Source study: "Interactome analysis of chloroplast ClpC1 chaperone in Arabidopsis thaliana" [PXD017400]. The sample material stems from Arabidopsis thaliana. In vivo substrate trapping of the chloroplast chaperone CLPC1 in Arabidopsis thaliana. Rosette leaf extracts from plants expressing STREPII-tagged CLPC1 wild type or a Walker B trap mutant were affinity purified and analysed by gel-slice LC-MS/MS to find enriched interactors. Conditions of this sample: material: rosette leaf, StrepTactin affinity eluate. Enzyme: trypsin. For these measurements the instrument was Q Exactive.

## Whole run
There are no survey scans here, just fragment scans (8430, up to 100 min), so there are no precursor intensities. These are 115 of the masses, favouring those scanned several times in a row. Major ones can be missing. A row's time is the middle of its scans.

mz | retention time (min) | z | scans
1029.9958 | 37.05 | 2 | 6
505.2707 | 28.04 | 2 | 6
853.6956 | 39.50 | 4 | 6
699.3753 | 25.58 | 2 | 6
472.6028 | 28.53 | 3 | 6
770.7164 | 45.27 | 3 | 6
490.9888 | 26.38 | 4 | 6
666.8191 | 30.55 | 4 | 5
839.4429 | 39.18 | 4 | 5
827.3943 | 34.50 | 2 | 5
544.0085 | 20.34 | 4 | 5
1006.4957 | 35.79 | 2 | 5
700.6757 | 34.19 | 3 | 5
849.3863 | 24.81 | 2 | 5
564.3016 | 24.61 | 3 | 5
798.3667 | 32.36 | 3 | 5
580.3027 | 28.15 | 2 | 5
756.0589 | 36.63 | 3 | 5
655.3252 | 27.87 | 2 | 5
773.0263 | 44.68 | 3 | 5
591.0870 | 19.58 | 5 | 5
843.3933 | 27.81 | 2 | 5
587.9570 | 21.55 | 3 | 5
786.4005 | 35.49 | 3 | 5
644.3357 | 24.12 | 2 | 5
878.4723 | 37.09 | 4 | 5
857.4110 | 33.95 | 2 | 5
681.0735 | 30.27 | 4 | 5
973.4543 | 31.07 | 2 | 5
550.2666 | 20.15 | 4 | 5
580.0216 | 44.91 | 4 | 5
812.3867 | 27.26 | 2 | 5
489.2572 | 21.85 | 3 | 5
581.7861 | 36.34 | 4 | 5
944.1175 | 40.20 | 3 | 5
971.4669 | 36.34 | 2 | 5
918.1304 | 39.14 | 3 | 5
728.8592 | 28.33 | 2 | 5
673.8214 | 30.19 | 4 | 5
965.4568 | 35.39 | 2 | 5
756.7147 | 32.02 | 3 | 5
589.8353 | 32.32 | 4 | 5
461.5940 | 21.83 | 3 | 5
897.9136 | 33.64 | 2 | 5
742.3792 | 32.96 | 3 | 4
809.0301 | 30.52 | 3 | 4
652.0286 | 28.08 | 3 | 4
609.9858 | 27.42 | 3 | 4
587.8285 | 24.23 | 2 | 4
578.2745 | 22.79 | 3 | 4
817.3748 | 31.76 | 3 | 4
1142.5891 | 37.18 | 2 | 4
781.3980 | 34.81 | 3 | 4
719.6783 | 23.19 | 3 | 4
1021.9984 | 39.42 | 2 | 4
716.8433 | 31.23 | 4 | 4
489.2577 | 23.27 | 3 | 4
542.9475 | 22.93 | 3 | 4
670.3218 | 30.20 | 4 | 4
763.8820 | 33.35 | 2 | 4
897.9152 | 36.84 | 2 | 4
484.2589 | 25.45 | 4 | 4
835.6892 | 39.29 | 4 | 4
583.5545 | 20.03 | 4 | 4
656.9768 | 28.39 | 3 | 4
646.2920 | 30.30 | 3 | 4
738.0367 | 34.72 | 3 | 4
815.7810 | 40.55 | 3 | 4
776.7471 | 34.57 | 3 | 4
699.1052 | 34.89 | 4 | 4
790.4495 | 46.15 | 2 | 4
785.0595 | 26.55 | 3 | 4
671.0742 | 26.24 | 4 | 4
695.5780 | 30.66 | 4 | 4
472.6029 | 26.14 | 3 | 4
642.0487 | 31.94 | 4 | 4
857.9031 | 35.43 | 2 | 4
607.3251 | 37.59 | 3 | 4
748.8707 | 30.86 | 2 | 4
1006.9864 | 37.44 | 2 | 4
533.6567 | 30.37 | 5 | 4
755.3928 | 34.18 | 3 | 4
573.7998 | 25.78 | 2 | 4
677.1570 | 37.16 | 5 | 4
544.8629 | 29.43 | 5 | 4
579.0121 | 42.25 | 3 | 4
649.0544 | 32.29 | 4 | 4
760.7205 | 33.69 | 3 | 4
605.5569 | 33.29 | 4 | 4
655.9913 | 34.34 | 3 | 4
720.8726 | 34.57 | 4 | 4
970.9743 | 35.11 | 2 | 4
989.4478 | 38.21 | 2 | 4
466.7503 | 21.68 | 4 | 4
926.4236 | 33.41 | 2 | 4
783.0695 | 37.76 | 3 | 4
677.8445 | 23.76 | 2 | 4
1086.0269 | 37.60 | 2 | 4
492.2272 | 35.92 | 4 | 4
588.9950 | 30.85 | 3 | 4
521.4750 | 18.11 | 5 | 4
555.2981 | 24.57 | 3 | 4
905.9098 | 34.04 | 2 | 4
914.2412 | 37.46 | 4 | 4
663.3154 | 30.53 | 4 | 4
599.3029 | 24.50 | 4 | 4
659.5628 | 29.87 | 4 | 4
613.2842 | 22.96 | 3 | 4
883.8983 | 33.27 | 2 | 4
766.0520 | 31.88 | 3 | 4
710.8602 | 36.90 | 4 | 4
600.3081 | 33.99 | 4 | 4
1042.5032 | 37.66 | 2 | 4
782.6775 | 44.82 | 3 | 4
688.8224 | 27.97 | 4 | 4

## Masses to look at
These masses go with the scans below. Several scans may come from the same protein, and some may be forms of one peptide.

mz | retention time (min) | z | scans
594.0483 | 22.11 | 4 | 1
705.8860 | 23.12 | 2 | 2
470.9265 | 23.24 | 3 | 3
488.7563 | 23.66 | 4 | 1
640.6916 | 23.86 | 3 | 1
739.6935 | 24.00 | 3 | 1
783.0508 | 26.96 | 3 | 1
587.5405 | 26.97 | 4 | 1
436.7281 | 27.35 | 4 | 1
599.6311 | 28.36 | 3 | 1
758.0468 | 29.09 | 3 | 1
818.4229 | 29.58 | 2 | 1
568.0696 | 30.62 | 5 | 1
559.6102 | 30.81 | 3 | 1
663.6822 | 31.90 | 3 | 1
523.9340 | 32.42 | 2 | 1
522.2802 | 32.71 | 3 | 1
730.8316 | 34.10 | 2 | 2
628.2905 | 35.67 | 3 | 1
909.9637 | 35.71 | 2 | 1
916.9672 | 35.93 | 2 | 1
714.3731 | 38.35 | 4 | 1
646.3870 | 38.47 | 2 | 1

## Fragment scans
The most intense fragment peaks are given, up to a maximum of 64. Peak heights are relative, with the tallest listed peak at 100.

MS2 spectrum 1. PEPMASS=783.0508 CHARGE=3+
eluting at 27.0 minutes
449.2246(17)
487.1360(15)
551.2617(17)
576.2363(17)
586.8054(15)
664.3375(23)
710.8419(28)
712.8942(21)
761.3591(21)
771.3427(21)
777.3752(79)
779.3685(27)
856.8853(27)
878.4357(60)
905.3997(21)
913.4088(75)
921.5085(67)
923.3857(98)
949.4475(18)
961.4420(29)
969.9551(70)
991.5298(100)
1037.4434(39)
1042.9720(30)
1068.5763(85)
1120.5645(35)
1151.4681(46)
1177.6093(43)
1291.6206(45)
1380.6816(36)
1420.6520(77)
ID: RYEQGSSDGGNKFDGLNLYVK, probability 90%
From: Polyadenylate-binding protein 4 (PAB4, O22173)
Assigned peaks: y8 (921.5085), y9 (1068.5763), y13++ (712.8942), b8 (923.3857), b10 (1037.4434), b11 (1151.4681), b11++ (576.2363), b14++ (771.3427), b17++ (913.4088), b18++ (969.9551), b18-NH3++ (961.4420), b19-NH3++ (1042.9720), precursor-NH3+++ (777.3752)

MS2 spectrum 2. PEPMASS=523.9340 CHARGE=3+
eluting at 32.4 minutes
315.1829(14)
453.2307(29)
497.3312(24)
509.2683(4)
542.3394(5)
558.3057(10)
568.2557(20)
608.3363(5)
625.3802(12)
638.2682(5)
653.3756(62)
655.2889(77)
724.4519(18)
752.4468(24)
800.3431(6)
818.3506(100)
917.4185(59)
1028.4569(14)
ID: GRTPIQVYSDFMR, probability 99%
From: Beta-amylase 3, chloroplastic (BAM3, O23553)
Assigned peaks: y3 (453.2307), y4 (568.2557), y5 (655.2889), y6 (818.3506), y7 (917.4185), b3 (315.1829), b6 (653.3756), b7 (752.4468), y5-NH3 (638.2682), y6-H2O (800.3431), y8-NH3 (1028.4569), a6 (625.3802), a7 (724.4519)

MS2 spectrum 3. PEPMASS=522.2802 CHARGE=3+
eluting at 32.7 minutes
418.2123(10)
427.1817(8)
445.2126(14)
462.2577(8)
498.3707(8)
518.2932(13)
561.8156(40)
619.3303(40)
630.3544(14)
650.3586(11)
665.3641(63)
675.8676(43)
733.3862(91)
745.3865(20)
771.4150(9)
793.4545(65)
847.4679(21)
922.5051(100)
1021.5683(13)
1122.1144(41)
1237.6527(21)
ID: VDIDTVEKFETLR, probability 99%
From: T-complex protein 1 subunit epsilon (CCT5, O04450)
Assigned peaks: y4 (518.2932), y5 (665.3641), y6 (793.4545), y7 (922.5051), y8 (1021.5683), y9++ (561.8156), y10 (1237.6527), y10++ (619.3303), y11++ (675.8676), y12++ (733.3862)

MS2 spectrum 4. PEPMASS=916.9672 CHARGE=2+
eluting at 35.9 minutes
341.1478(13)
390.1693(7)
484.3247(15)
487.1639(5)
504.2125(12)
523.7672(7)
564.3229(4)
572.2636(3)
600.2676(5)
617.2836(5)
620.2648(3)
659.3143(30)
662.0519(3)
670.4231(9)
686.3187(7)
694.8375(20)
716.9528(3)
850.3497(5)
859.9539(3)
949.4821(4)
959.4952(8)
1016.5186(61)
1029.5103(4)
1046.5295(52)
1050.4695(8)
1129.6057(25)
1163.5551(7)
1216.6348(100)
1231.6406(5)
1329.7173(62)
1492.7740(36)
ID: unassigned

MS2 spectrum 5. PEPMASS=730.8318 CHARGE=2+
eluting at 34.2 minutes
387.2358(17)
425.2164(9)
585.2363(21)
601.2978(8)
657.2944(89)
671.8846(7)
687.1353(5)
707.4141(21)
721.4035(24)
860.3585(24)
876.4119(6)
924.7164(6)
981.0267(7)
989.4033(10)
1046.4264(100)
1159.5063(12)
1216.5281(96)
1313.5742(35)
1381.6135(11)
ID: FPGIGEFQC[Carbamidomethyl]YDK, probability 99%
From: Beta-amylase 3, chloroplastic (BAM3, O23553) (or a close relative)
Assigned peaks: y4 (585.2363), y6 (860.3585), y7 (989.4033), y8 (1046.4264), y9 (1159.5063), y10 (1216.5281), y11 (1313.5742), y11++ (657.2944), b6 (601.2978)

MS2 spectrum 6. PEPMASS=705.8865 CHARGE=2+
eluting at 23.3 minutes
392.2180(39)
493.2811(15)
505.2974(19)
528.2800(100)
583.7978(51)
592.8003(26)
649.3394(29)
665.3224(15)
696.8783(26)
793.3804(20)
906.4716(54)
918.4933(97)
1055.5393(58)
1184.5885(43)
ID: LLEHGDQLLSSAK, probability 99%
From: Beta-amylase 3, chloroplastic (BAM3, O23553)
Assigned peaks: y4 (392.2180), y5 (505.2974), y9 (918.4933), y10 (1055.5393), y10++ (528.2800), y11 (1184.5885), y11++ (592.8003), y12++ (649.3394), b4 (493.2811), b6 (665.3224), b7 (793.3804), b8 (906.4716), y11-H2O++ (583.7978), precursor-H2O++ (696.8783)

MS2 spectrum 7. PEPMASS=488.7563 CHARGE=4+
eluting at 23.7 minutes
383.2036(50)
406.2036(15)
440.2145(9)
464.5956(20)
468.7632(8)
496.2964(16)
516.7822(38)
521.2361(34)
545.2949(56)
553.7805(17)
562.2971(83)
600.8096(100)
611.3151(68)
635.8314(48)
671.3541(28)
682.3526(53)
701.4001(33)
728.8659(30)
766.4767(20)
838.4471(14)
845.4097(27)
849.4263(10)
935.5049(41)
ID: RPEIDAFSEELRPHQK, probability 90%
From: COP9 signalosome complex subunit 4 (CSN4, Q8L5U0)
Assigned peaks: y9++ (562.2971), y10++ (635.8314), y11++ (671.3541), y12++ (728.8659), b3 (383.2036), b5 (611.3151), b6 (682.3526), y9-NH3++ (553.7805)

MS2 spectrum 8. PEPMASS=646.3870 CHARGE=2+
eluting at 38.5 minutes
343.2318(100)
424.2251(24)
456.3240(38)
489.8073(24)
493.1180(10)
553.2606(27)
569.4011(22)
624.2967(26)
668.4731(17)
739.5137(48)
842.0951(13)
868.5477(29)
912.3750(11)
ID: [Gln->pyro-Glu]-QALQEAVILPVK, probability 99%
From: Protein SUPPRESSOR OF K(+) TRANSPORT GROWTH DEFECT 1 (SKD1, Q9ZNT0)
Assigned peaks: y3 (343.2318), y4 (456.3240), y5 (569.4011), y6 (668.4731), y7 (739.5137), y8 (868.5477), b4 (424.2251), b5 (553.2606), b6 (624.2967), y9-H2O++ (489.8073)

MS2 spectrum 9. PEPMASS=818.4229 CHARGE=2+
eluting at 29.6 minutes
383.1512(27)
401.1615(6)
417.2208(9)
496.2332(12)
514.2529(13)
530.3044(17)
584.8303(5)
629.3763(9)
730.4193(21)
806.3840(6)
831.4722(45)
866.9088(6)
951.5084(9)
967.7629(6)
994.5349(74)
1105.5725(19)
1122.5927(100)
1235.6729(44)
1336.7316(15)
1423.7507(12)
ID: DPSTLQYTTVINQR, probability 99%
From: hypothetical protein (AT9943_LOCUS201, A0A7G2DQB0)
Assigned peaks: y3 (417.2208), y4 (530.3044), y5 (629.3763), y6 (730.4193), y7 (831.4722), y8 (994.5349), y9 (1122.5927), y10 (1235.6729), y11 (1336.7316), y12 (1423.7507), b4 (401.1615), b5 (514.2529), y9-NH3 (1105.5725), b4-H2O (383.1512), b5-H2O (496.2332)

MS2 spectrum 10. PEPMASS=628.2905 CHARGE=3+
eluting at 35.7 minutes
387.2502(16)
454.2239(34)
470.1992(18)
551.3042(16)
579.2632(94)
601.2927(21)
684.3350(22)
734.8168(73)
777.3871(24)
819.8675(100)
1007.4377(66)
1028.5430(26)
ID: FPGIGEFQC[Carbamidomethyl]YDKYMK, probability 90%
From: Beta-amylase 3, chloroplastic (BAM3, O23553)
Assigned peaks: y5 (684.3350), y7 (1007.4377), y11++ (734.8168), y13++ (819.8675), y14+++ (579.2632), b6 (601.2927), y4-H2O (551.3042)

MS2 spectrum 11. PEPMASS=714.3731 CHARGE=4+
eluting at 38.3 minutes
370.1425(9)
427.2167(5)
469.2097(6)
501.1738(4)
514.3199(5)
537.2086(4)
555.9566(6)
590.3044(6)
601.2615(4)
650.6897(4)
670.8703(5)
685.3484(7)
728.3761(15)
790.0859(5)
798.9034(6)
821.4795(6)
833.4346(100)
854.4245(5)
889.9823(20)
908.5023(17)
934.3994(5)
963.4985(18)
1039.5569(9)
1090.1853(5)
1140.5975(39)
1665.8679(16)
ID: NDASVPVFVM[Oxidation]LPLDTVTMSGHLNKPR, probability 90%
From: Beta-amylase 3, chloroplastic (BAM3, O23553)
Assigned peaks: y4 (514.3199), y7 (821.4795), y8 (908.5023), y9 (1039.5569), y10 (1140.5975), y12++ (670.8703), y13++ (728.3761), y15 (1665.8679), y15++ (833.4346), y15+++ (555.9566), y16++ (889.9823), y17++ (963.4985), y21+++ (790.0859), b4-H2O (370.1425), b5-H2O (469.2097), internal PLDT (427.2167), internal PVFVM[Oxidation] (590.3044)

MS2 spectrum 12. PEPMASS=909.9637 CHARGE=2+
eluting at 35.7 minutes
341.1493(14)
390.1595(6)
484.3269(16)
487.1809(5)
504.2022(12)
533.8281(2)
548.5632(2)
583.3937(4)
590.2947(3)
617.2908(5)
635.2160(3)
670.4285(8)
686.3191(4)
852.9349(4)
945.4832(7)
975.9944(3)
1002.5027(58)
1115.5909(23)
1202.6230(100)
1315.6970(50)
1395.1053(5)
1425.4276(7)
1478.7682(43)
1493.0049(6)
ID: NPEYISLGC[Carbamidomethyl]DSVPVLR, probability 99%
From: Beta-amylase 3, chloroplastic (BAM3, O23553)
Assigned peaks: y4 (484.3269), y5 (583.3937), y6 (670.4285), y8 (945.4832), y9 (1002.5027), y10 (1115.5909), y11 (1202.6230), y12 (1315.6970), y13 (1478.7682), y15++ (852.9349), b3 (341.1493), b4 (504.2022), b5 (617.2908), b4-NH3 (487.1809), b6-H2O (686.3191)

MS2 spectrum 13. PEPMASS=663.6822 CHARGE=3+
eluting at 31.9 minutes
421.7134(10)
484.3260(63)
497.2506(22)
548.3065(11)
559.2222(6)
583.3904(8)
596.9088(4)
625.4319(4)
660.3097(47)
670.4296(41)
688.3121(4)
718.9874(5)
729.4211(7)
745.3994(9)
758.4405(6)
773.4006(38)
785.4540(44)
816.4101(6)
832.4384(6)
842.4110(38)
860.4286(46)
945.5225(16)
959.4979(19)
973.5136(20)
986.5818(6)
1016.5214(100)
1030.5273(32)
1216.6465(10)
Relative to scan 12, the neutral mass is about 170.11 Da heavier. The peaks in common include that scan's y4, y5 and y6.
ID: RNPEYISLGC[Propionamide]DSVPVLR, probability 90%
From: Beta-amylase 3, chloroplastic (BAM3, O23553)
Assigned peaks: y4 (484.3260), y5 (583.3904), y6 (670.4296), y7 (785.4540), y8 (959.4979), y9 (1016.5214), y11 (1216.6465), b4 (497.2506), b5 (660.3097), b6 (773.4006), b7 (860.4286), b8 (973.5136), b9 (1030.5273), b7-H2O (842.4110), b7-H2O++ (421.7134), a6 (745.3994), a7 (832.4384), a8 (945.5225)

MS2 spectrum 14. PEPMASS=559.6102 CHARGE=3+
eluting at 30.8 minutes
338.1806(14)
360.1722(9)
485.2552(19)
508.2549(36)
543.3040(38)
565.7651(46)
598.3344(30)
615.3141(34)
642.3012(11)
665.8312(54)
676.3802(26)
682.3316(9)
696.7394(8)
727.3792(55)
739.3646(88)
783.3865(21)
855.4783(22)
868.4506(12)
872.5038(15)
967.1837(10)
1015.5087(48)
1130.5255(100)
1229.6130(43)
ID: AQFTVDC[Carbamidomethyl]KELFYR, probability 99%
From: Trigger factor-like protein TIG, Chloroplastic (TIG, Q8S9L5)
Assigned peaks: y2 (338.1806), y3 (485.2552), y4 (598.3344), y5 (727.3792), y6 (855.4783), y7 (1015.5087), y7++ (508.2549), y8 (1130.5255), y8++ (565.7651), y9 (1229.6130), y9++ (615.3141), y10++ (665.8312), y11++ (739.3646)

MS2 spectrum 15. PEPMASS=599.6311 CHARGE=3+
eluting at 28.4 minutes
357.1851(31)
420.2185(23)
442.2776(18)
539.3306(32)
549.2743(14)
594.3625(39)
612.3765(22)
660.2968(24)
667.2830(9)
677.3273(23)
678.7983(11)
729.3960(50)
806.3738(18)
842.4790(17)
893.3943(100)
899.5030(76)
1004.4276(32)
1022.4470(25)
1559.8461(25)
ID: EKLAGLYESEQEWSK, probability 99%
From: COP9 signalosome complex subunit 4 (CSN4, Q8L5U0)
Assigned peaks: y3 (420.2185), y4 (549.2743), y5 (677.3273), y6 (806.3738), y7 (893.3943), y8 (1022.4470), b6 (612.3765), y5-NH3 (660.2968), y8-H2O (1004.4276), b6-H2O (594.3625)

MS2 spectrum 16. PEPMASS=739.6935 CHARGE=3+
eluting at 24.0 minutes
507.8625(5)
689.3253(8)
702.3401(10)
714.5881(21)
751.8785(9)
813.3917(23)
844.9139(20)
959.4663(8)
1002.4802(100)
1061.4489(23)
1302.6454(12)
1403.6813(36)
ID: NVSEVADVTLKQEDEQQER, probability 90%
From: Fumarate hydratase 2 (FUM2, Q9FI53)
Assigned peaks: y5 (689.3253), y8 (1061.4489), y10 (1302.6454), y11 (1403.6813), y11++ (702.3401), y12++ (751.8785), y14++ (844.9139), y17++ (1002.4802)

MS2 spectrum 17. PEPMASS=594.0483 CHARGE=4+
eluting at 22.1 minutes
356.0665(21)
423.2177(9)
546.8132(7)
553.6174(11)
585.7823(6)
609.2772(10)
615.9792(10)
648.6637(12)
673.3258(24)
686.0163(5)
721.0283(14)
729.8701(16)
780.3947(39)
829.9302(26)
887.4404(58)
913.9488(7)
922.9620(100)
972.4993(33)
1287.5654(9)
Relative to scan 16, the neutral mass is about 156.11 Da heavier. Moved by the same mass, divided by the ion's charge: that scan's y11++ to 780.3947 (y12++ here), y12++ to 829.9302 (y13++ here), y14++ to 922.9620 (y15++ here).
ID: NVSEVADVTLKQEDEQQERR, probability 90%
From: Fumarate hydratase 2 (FUM2, Q9FI53)
Assigned peaks: y6++ (423.2177), y9++ (609.2772), y10++ (673.3258), y11++ (729.8701), y12++ (780.3947), y13++ (829.9302), y13+++ (553.6174), y14++ (887.4404), y15++ (922.9620), y16++ (972.4993), y16+++ (648.6637), y15-H2O++ (913.9488)

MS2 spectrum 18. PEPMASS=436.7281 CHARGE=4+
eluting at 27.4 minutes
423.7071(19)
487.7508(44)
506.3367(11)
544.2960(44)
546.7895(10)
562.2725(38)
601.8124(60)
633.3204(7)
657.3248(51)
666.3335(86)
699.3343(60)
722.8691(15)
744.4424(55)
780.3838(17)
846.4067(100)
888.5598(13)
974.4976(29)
ID: AIDLEDIKFHQC[Carbamidomethyl]VR, probability 99%
From: AP-1 complex subunit mu-2 (AP1M2, O22715) (or a close relative)
Assigned peaks: y4 (562.2725), y5 (699.3343), y6 (846.4067), y6++ (423.7071), y7 (974.4976), y7++ (487.7508), y8++ (544.2960), y9++ (601.8124), y10++ (666.3335), y11++ (722.8691), y12++ (780.3838), y10-H2O++ (657.3248)

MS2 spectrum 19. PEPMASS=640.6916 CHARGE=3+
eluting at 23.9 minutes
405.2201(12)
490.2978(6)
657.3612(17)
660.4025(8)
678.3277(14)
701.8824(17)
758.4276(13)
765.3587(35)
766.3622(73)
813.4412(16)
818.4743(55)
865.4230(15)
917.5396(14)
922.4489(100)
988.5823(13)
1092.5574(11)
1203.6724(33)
ID: IYQLAQGGTAVGTGLNTKK, probability 70% / LYQLAQGGTAVGTGLNTKK, probability 20%
I/L variants: identical fragment masses.
From: Fumarate hydratase 2 (FUM2, Q9FI53) (or a close relative)
Assigned peaks for the leading candidate: y4 (490.2978), y6 (660.4025), y8 (818.4743), y9 (917.5396), y10 (988.5823), y13 (1203.6724), y15++ (701.8824), y16++ (758.4276), y14-H2O++ (657.3612)

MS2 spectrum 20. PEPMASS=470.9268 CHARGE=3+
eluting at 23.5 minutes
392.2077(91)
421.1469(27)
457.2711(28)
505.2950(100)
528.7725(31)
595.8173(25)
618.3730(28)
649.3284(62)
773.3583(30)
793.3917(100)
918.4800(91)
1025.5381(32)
The same neutral mass as scan 6, in a different charge state and at about the same time. Recurring here: scan 6's b7, y4, y5, y9 and y12++.
ID: LLEHGDQLLSSAK, probability 90%
From: Beta-amylase 3, chloroplastic (BAM3, O23553)
Assigned peaks: y4 (392.2077), y5 (505.2950), y6 (618.3730), y9 (918.4800), y12++ (649.3284), b7 (793.3917)

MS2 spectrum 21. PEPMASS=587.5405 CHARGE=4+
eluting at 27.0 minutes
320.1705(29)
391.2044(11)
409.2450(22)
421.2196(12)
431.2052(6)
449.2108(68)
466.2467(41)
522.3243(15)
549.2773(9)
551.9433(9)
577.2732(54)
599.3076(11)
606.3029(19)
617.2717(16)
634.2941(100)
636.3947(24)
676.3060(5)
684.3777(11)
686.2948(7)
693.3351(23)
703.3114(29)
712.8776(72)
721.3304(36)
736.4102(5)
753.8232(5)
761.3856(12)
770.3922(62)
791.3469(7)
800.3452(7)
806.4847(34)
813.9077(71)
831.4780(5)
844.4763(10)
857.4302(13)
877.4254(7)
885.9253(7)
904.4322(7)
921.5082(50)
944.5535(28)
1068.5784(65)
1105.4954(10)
The same neutral mass as scan 1, at another charge and at about the same time. The peaks in common include scan 1's y8, y9 and y13++.
ID: RYEQGSSDGGNKFDGLNLYVK, probability 99%
From: Polyadenylate-binding protein 4 (PAB4, O22173)
Assigned peaks: y3 (409.2450), y4 (522.3243), y7 (806.4847), y8 (921.5082), y9 (1068.5784), y12++ (684.3777), y13++ (712.8776), y14++ (770.3922), y15++ (813.9077), y16++ (857.4302), y17++ (885.9253), b2 (320.1705), b3 (449.2108), b4 (577.2732), b5 (634.2941), b6 (721.3304), y14-H2O++ (761.3856), y17-NH3++ (877.4254), b3-H2O (431.2052), b5-NH3 (617.2717), b6-H2O (703.3114), b7-NH3 (791.3469), a3 (421.2196), a4 (549.2773), a5 (606.3029), a6 (693.3351)

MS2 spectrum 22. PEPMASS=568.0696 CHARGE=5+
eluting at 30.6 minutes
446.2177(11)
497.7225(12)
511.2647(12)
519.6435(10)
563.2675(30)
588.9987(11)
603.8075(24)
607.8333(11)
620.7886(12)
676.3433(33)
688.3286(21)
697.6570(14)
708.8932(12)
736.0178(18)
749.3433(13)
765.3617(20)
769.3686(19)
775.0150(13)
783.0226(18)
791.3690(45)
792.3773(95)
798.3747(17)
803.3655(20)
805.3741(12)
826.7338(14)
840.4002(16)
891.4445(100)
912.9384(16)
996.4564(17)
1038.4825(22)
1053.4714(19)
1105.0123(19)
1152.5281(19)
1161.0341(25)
ID: no confident match

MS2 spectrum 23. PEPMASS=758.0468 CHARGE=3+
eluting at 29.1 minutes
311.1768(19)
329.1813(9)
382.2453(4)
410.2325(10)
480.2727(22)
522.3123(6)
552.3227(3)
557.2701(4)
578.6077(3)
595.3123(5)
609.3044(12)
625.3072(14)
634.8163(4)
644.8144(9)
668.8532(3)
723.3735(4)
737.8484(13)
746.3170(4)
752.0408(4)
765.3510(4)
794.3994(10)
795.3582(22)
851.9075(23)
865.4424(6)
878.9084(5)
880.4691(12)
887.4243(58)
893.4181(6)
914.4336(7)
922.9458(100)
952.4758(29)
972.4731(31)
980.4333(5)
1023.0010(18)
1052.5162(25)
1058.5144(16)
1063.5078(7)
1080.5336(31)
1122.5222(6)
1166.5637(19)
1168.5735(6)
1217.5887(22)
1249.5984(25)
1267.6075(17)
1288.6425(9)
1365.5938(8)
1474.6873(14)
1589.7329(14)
ID: GVATVAAIDADAHQSAAQDYGIK, probability 99%
From: Protein disulfide-isomerase 2-3 (PDIL2-3, O48773)
Assigned peaks: y4 (480.2727), y5 (595.3123), y6 (723.3735), y7 (794.3994), y8 (865.4424), y9 (952.4758), y10 (1080.5336), y11 (1217.5887), y11++ (609.3044), y12 (1288.6425), y12++ (644.8144), y14 (1474.6873), y14++ (737.8484), y15 (1589.7329), y15++ (795.3582), y16++ (851.9075), y17++ (887.4243), y18++ (922.9458), y19++ (972.4731), y20++ (1023.0010), y21++ (1058.5144), b4 (329.1813), b22++ (1063.5078), y17-NH3++ (878.9084), y18-NH3++ (914.4336), b4-H2O (311.1768), b5-H2O (410.2325), b7-H2O (552.3227), precursor-H2O+++ (752.0408)

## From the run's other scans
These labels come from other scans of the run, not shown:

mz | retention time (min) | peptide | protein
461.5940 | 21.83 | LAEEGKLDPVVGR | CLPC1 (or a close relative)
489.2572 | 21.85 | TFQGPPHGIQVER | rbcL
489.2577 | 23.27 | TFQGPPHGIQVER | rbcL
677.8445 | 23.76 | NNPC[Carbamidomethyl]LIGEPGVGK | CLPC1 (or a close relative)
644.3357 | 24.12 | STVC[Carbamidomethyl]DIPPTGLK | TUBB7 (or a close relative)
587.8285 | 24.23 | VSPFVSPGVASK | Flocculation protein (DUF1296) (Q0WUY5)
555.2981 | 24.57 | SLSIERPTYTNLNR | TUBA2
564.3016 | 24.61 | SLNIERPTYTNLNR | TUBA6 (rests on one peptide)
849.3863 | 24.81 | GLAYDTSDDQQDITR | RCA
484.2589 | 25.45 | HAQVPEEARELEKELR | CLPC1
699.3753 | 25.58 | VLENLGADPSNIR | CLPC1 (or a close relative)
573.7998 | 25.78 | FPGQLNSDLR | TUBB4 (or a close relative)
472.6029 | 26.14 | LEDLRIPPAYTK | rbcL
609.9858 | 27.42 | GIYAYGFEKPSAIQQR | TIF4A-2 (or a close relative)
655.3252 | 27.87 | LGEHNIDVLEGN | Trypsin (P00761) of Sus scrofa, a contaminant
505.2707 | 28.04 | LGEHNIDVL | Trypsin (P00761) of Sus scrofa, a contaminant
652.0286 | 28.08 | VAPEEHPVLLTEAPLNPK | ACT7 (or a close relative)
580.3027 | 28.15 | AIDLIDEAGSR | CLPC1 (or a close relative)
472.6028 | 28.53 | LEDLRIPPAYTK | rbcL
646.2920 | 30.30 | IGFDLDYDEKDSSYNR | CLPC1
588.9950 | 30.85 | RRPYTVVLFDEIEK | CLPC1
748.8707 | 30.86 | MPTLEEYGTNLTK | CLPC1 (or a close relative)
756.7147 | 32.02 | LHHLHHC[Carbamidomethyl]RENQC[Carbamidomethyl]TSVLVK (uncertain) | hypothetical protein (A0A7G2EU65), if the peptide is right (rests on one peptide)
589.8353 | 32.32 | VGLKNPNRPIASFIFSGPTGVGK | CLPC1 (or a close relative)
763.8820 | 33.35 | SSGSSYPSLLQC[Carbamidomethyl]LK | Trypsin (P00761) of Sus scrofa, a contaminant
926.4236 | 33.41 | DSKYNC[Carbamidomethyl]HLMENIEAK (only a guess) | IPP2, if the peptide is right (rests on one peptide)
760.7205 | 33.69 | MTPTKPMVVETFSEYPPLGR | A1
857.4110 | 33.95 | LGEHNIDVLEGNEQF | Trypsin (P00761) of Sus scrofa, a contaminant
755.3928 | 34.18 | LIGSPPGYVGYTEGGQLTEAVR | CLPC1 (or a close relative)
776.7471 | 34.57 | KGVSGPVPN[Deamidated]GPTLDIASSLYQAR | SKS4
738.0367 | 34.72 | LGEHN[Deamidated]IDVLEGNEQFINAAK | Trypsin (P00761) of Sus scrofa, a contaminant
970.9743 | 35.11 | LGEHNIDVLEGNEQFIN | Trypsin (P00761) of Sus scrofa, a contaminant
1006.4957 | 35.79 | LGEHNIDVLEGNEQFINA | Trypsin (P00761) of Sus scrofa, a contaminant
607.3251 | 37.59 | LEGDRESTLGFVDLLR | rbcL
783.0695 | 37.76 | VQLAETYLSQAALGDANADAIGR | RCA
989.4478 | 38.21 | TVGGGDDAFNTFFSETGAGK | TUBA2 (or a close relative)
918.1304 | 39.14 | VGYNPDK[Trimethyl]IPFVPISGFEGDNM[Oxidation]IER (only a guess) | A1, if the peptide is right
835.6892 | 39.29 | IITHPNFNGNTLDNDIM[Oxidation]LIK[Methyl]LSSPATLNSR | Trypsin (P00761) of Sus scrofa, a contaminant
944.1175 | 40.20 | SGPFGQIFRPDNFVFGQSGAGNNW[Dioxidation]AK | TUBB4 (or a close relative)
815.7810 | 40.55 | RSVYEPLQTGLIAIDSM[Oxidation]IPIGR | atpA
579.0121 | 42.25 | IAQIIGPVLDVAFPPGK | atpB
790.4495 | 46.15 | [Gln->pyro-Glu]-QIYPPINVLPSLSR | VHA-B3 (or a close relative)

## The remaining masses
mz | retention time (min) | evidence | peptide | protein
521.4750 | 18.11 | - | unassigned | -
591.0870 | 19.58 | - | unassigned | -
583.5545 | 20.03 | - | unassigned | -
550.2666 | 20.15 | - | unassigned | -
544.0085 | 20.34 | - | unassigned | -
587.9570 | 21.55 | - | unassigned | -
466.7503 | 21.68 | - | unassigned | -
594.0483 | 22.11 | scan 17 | NVSEVADVTLKQEDEQQERR | FUM2
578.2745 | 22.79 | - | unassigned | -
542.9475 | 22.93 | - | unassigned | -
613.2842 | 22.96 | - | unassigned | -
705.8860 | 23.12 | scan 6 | LLEHGDQLLSSAK | BAM3
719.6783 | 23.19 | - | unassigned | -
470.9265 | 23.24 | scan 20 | LLEHGDQLLSSAK | BAM3
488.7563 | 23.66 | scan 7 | RPEIDAFSEELRPHQK | CSN4
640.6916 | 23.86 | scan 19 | IYQLAQGGTAVGTGLNTKK (I or L uncertain) | FUM2 (or a close relative)
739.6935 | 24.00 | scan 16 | NVSEVADVTLKQEDEQQER | FUM2
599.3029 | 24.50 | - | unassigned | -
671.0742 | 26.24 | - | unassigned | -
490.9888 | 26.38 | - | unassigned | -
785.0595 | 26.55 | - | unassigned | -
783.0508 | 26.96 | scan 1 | RYEQGSSDGGNKFDGLNLYVK | PAB4
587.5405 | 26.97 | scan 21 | RYEQGSSDGGNKFDGLNLYVK | PAB4
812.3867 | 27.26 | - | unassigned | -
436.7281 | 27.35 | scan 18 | AIDLEDIKFHQC[Carbamidomethyl]VR | AP1M2 (or a close relative)
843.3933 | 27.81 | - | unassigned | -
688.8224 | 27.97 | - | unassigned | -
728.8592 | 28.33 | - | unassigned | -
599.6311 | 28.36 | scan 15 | EKLAGLYESEQEWSK | CSN4
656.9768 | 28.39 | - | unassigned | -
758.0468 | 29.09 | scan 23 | GVATVAAIDADAHQSAAQDYGIK | PDIL2-3
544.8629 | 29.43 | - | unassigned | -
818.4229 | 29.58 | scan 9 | DPSTLQYTTVINQR | hypothetical protein (A0A7G2DQB0)
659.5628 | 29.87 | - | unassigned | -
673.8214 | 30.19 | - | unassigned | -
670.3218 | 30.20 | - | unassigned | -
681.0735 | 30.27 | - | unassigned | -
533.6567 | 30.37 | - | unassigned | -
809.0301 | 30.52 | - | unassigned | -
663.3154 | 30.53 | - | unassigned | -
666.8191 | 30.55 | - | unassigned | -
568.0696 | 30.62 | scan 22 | unassigned | -
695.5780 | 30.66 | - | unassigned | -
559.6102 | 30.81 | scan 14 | AQFTVDC[Carbamidomethyl]KELFYR | TIG
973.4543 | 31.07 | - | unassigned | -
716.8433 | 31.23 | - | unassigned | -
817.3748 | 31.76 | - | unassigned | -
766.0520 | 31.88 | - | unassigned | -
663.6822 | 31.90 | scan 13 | RNPEYISLGC[Propionamide]DSVPVLR | BAM3
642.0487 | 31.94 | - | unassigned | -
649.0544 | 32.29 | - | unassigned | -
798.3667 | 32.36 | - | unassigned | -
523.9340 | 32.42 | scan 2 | GRTPIQVYSDFMR | BAM3
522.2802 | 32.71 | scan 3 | VDIDTVEKFETLR | CCT5
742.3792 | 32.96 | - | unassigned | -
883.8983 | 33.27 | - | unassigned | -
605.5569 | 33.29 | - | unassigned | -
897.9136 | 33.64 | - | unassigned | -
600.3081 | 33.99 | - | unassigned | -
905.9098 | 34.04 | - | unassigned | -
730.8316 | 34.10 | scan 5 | FPGIGEFQC[Carbamidomethyl]YDK | BAM3 (or a close relative)
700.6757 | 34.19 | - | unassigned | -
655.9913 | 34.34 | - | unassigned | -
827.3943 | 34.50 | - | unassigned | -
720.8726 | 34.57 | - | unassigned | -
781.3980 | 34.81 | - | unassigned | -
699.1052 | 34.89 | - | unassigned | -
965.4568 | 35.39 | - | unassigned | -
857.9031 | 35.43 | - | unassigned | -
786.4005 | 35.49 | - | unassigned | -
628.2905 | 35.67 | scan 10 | FPGIGEFQC[Carbamidomethyl]YDKYMK | BAM3
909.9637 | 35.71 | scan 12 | NPEYISLGC[Carbamidomethyl]DSVPVLR | BAM3
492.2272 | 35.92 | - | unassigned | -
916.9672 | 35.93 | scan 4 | unassigned | -
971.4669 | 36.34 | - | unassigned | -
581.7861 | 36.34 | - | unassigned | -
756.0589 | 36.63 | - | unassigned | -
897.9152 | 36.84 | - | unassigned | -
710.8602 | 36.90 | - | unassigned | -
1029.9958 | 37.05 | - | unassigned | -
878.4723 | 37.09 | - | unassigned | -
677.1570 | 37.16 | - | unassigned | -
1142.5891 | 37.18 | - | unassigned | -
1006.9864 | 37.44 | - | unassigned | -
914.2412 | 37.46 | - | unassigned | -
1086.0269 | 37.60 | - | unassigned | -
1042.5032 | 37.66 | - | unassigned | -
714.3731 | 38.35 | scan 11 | NDASVPVFVM[Oxidation]LPLDTVTMSGHLNKPR | BAM3
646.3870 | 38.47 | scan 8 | [Gln->pyro-Glu]-QALQEAVILPVK | SKD1
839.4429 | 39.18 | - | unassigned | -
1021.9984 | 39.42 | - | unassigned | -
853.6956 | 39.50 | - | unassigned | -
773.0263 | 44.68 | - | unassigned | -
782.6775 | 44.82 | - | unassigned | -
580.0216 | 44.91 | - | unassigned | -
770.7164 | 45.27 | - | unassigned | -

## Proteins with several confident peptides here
- Scans 2, 5, 6, 10, 11, 12, 13 and 20: 7 peptides of Beta-amylase 3, chloroplastic (BAM3, O23553). These scans cover residues 82-107, 204-233, 274-288 and 346-358 of its 548 residues. 1 of the peptides could also come from a close relative.
- Scans 7 and 15: 2 peptides of COP9 signalosome complex subunit 4 (CSN4, Q8L5U0). These scans cover residues 100-114 and 274-289 of its 397 residues.
- Scans 16, 17 and 19: 3 peptides of Fumarate hydratase 2 (FUM2, Q9FI53). These scans cover residues 14-33 and 257-275 of its 499 residues. 1 of the peptides could also come from a close relative.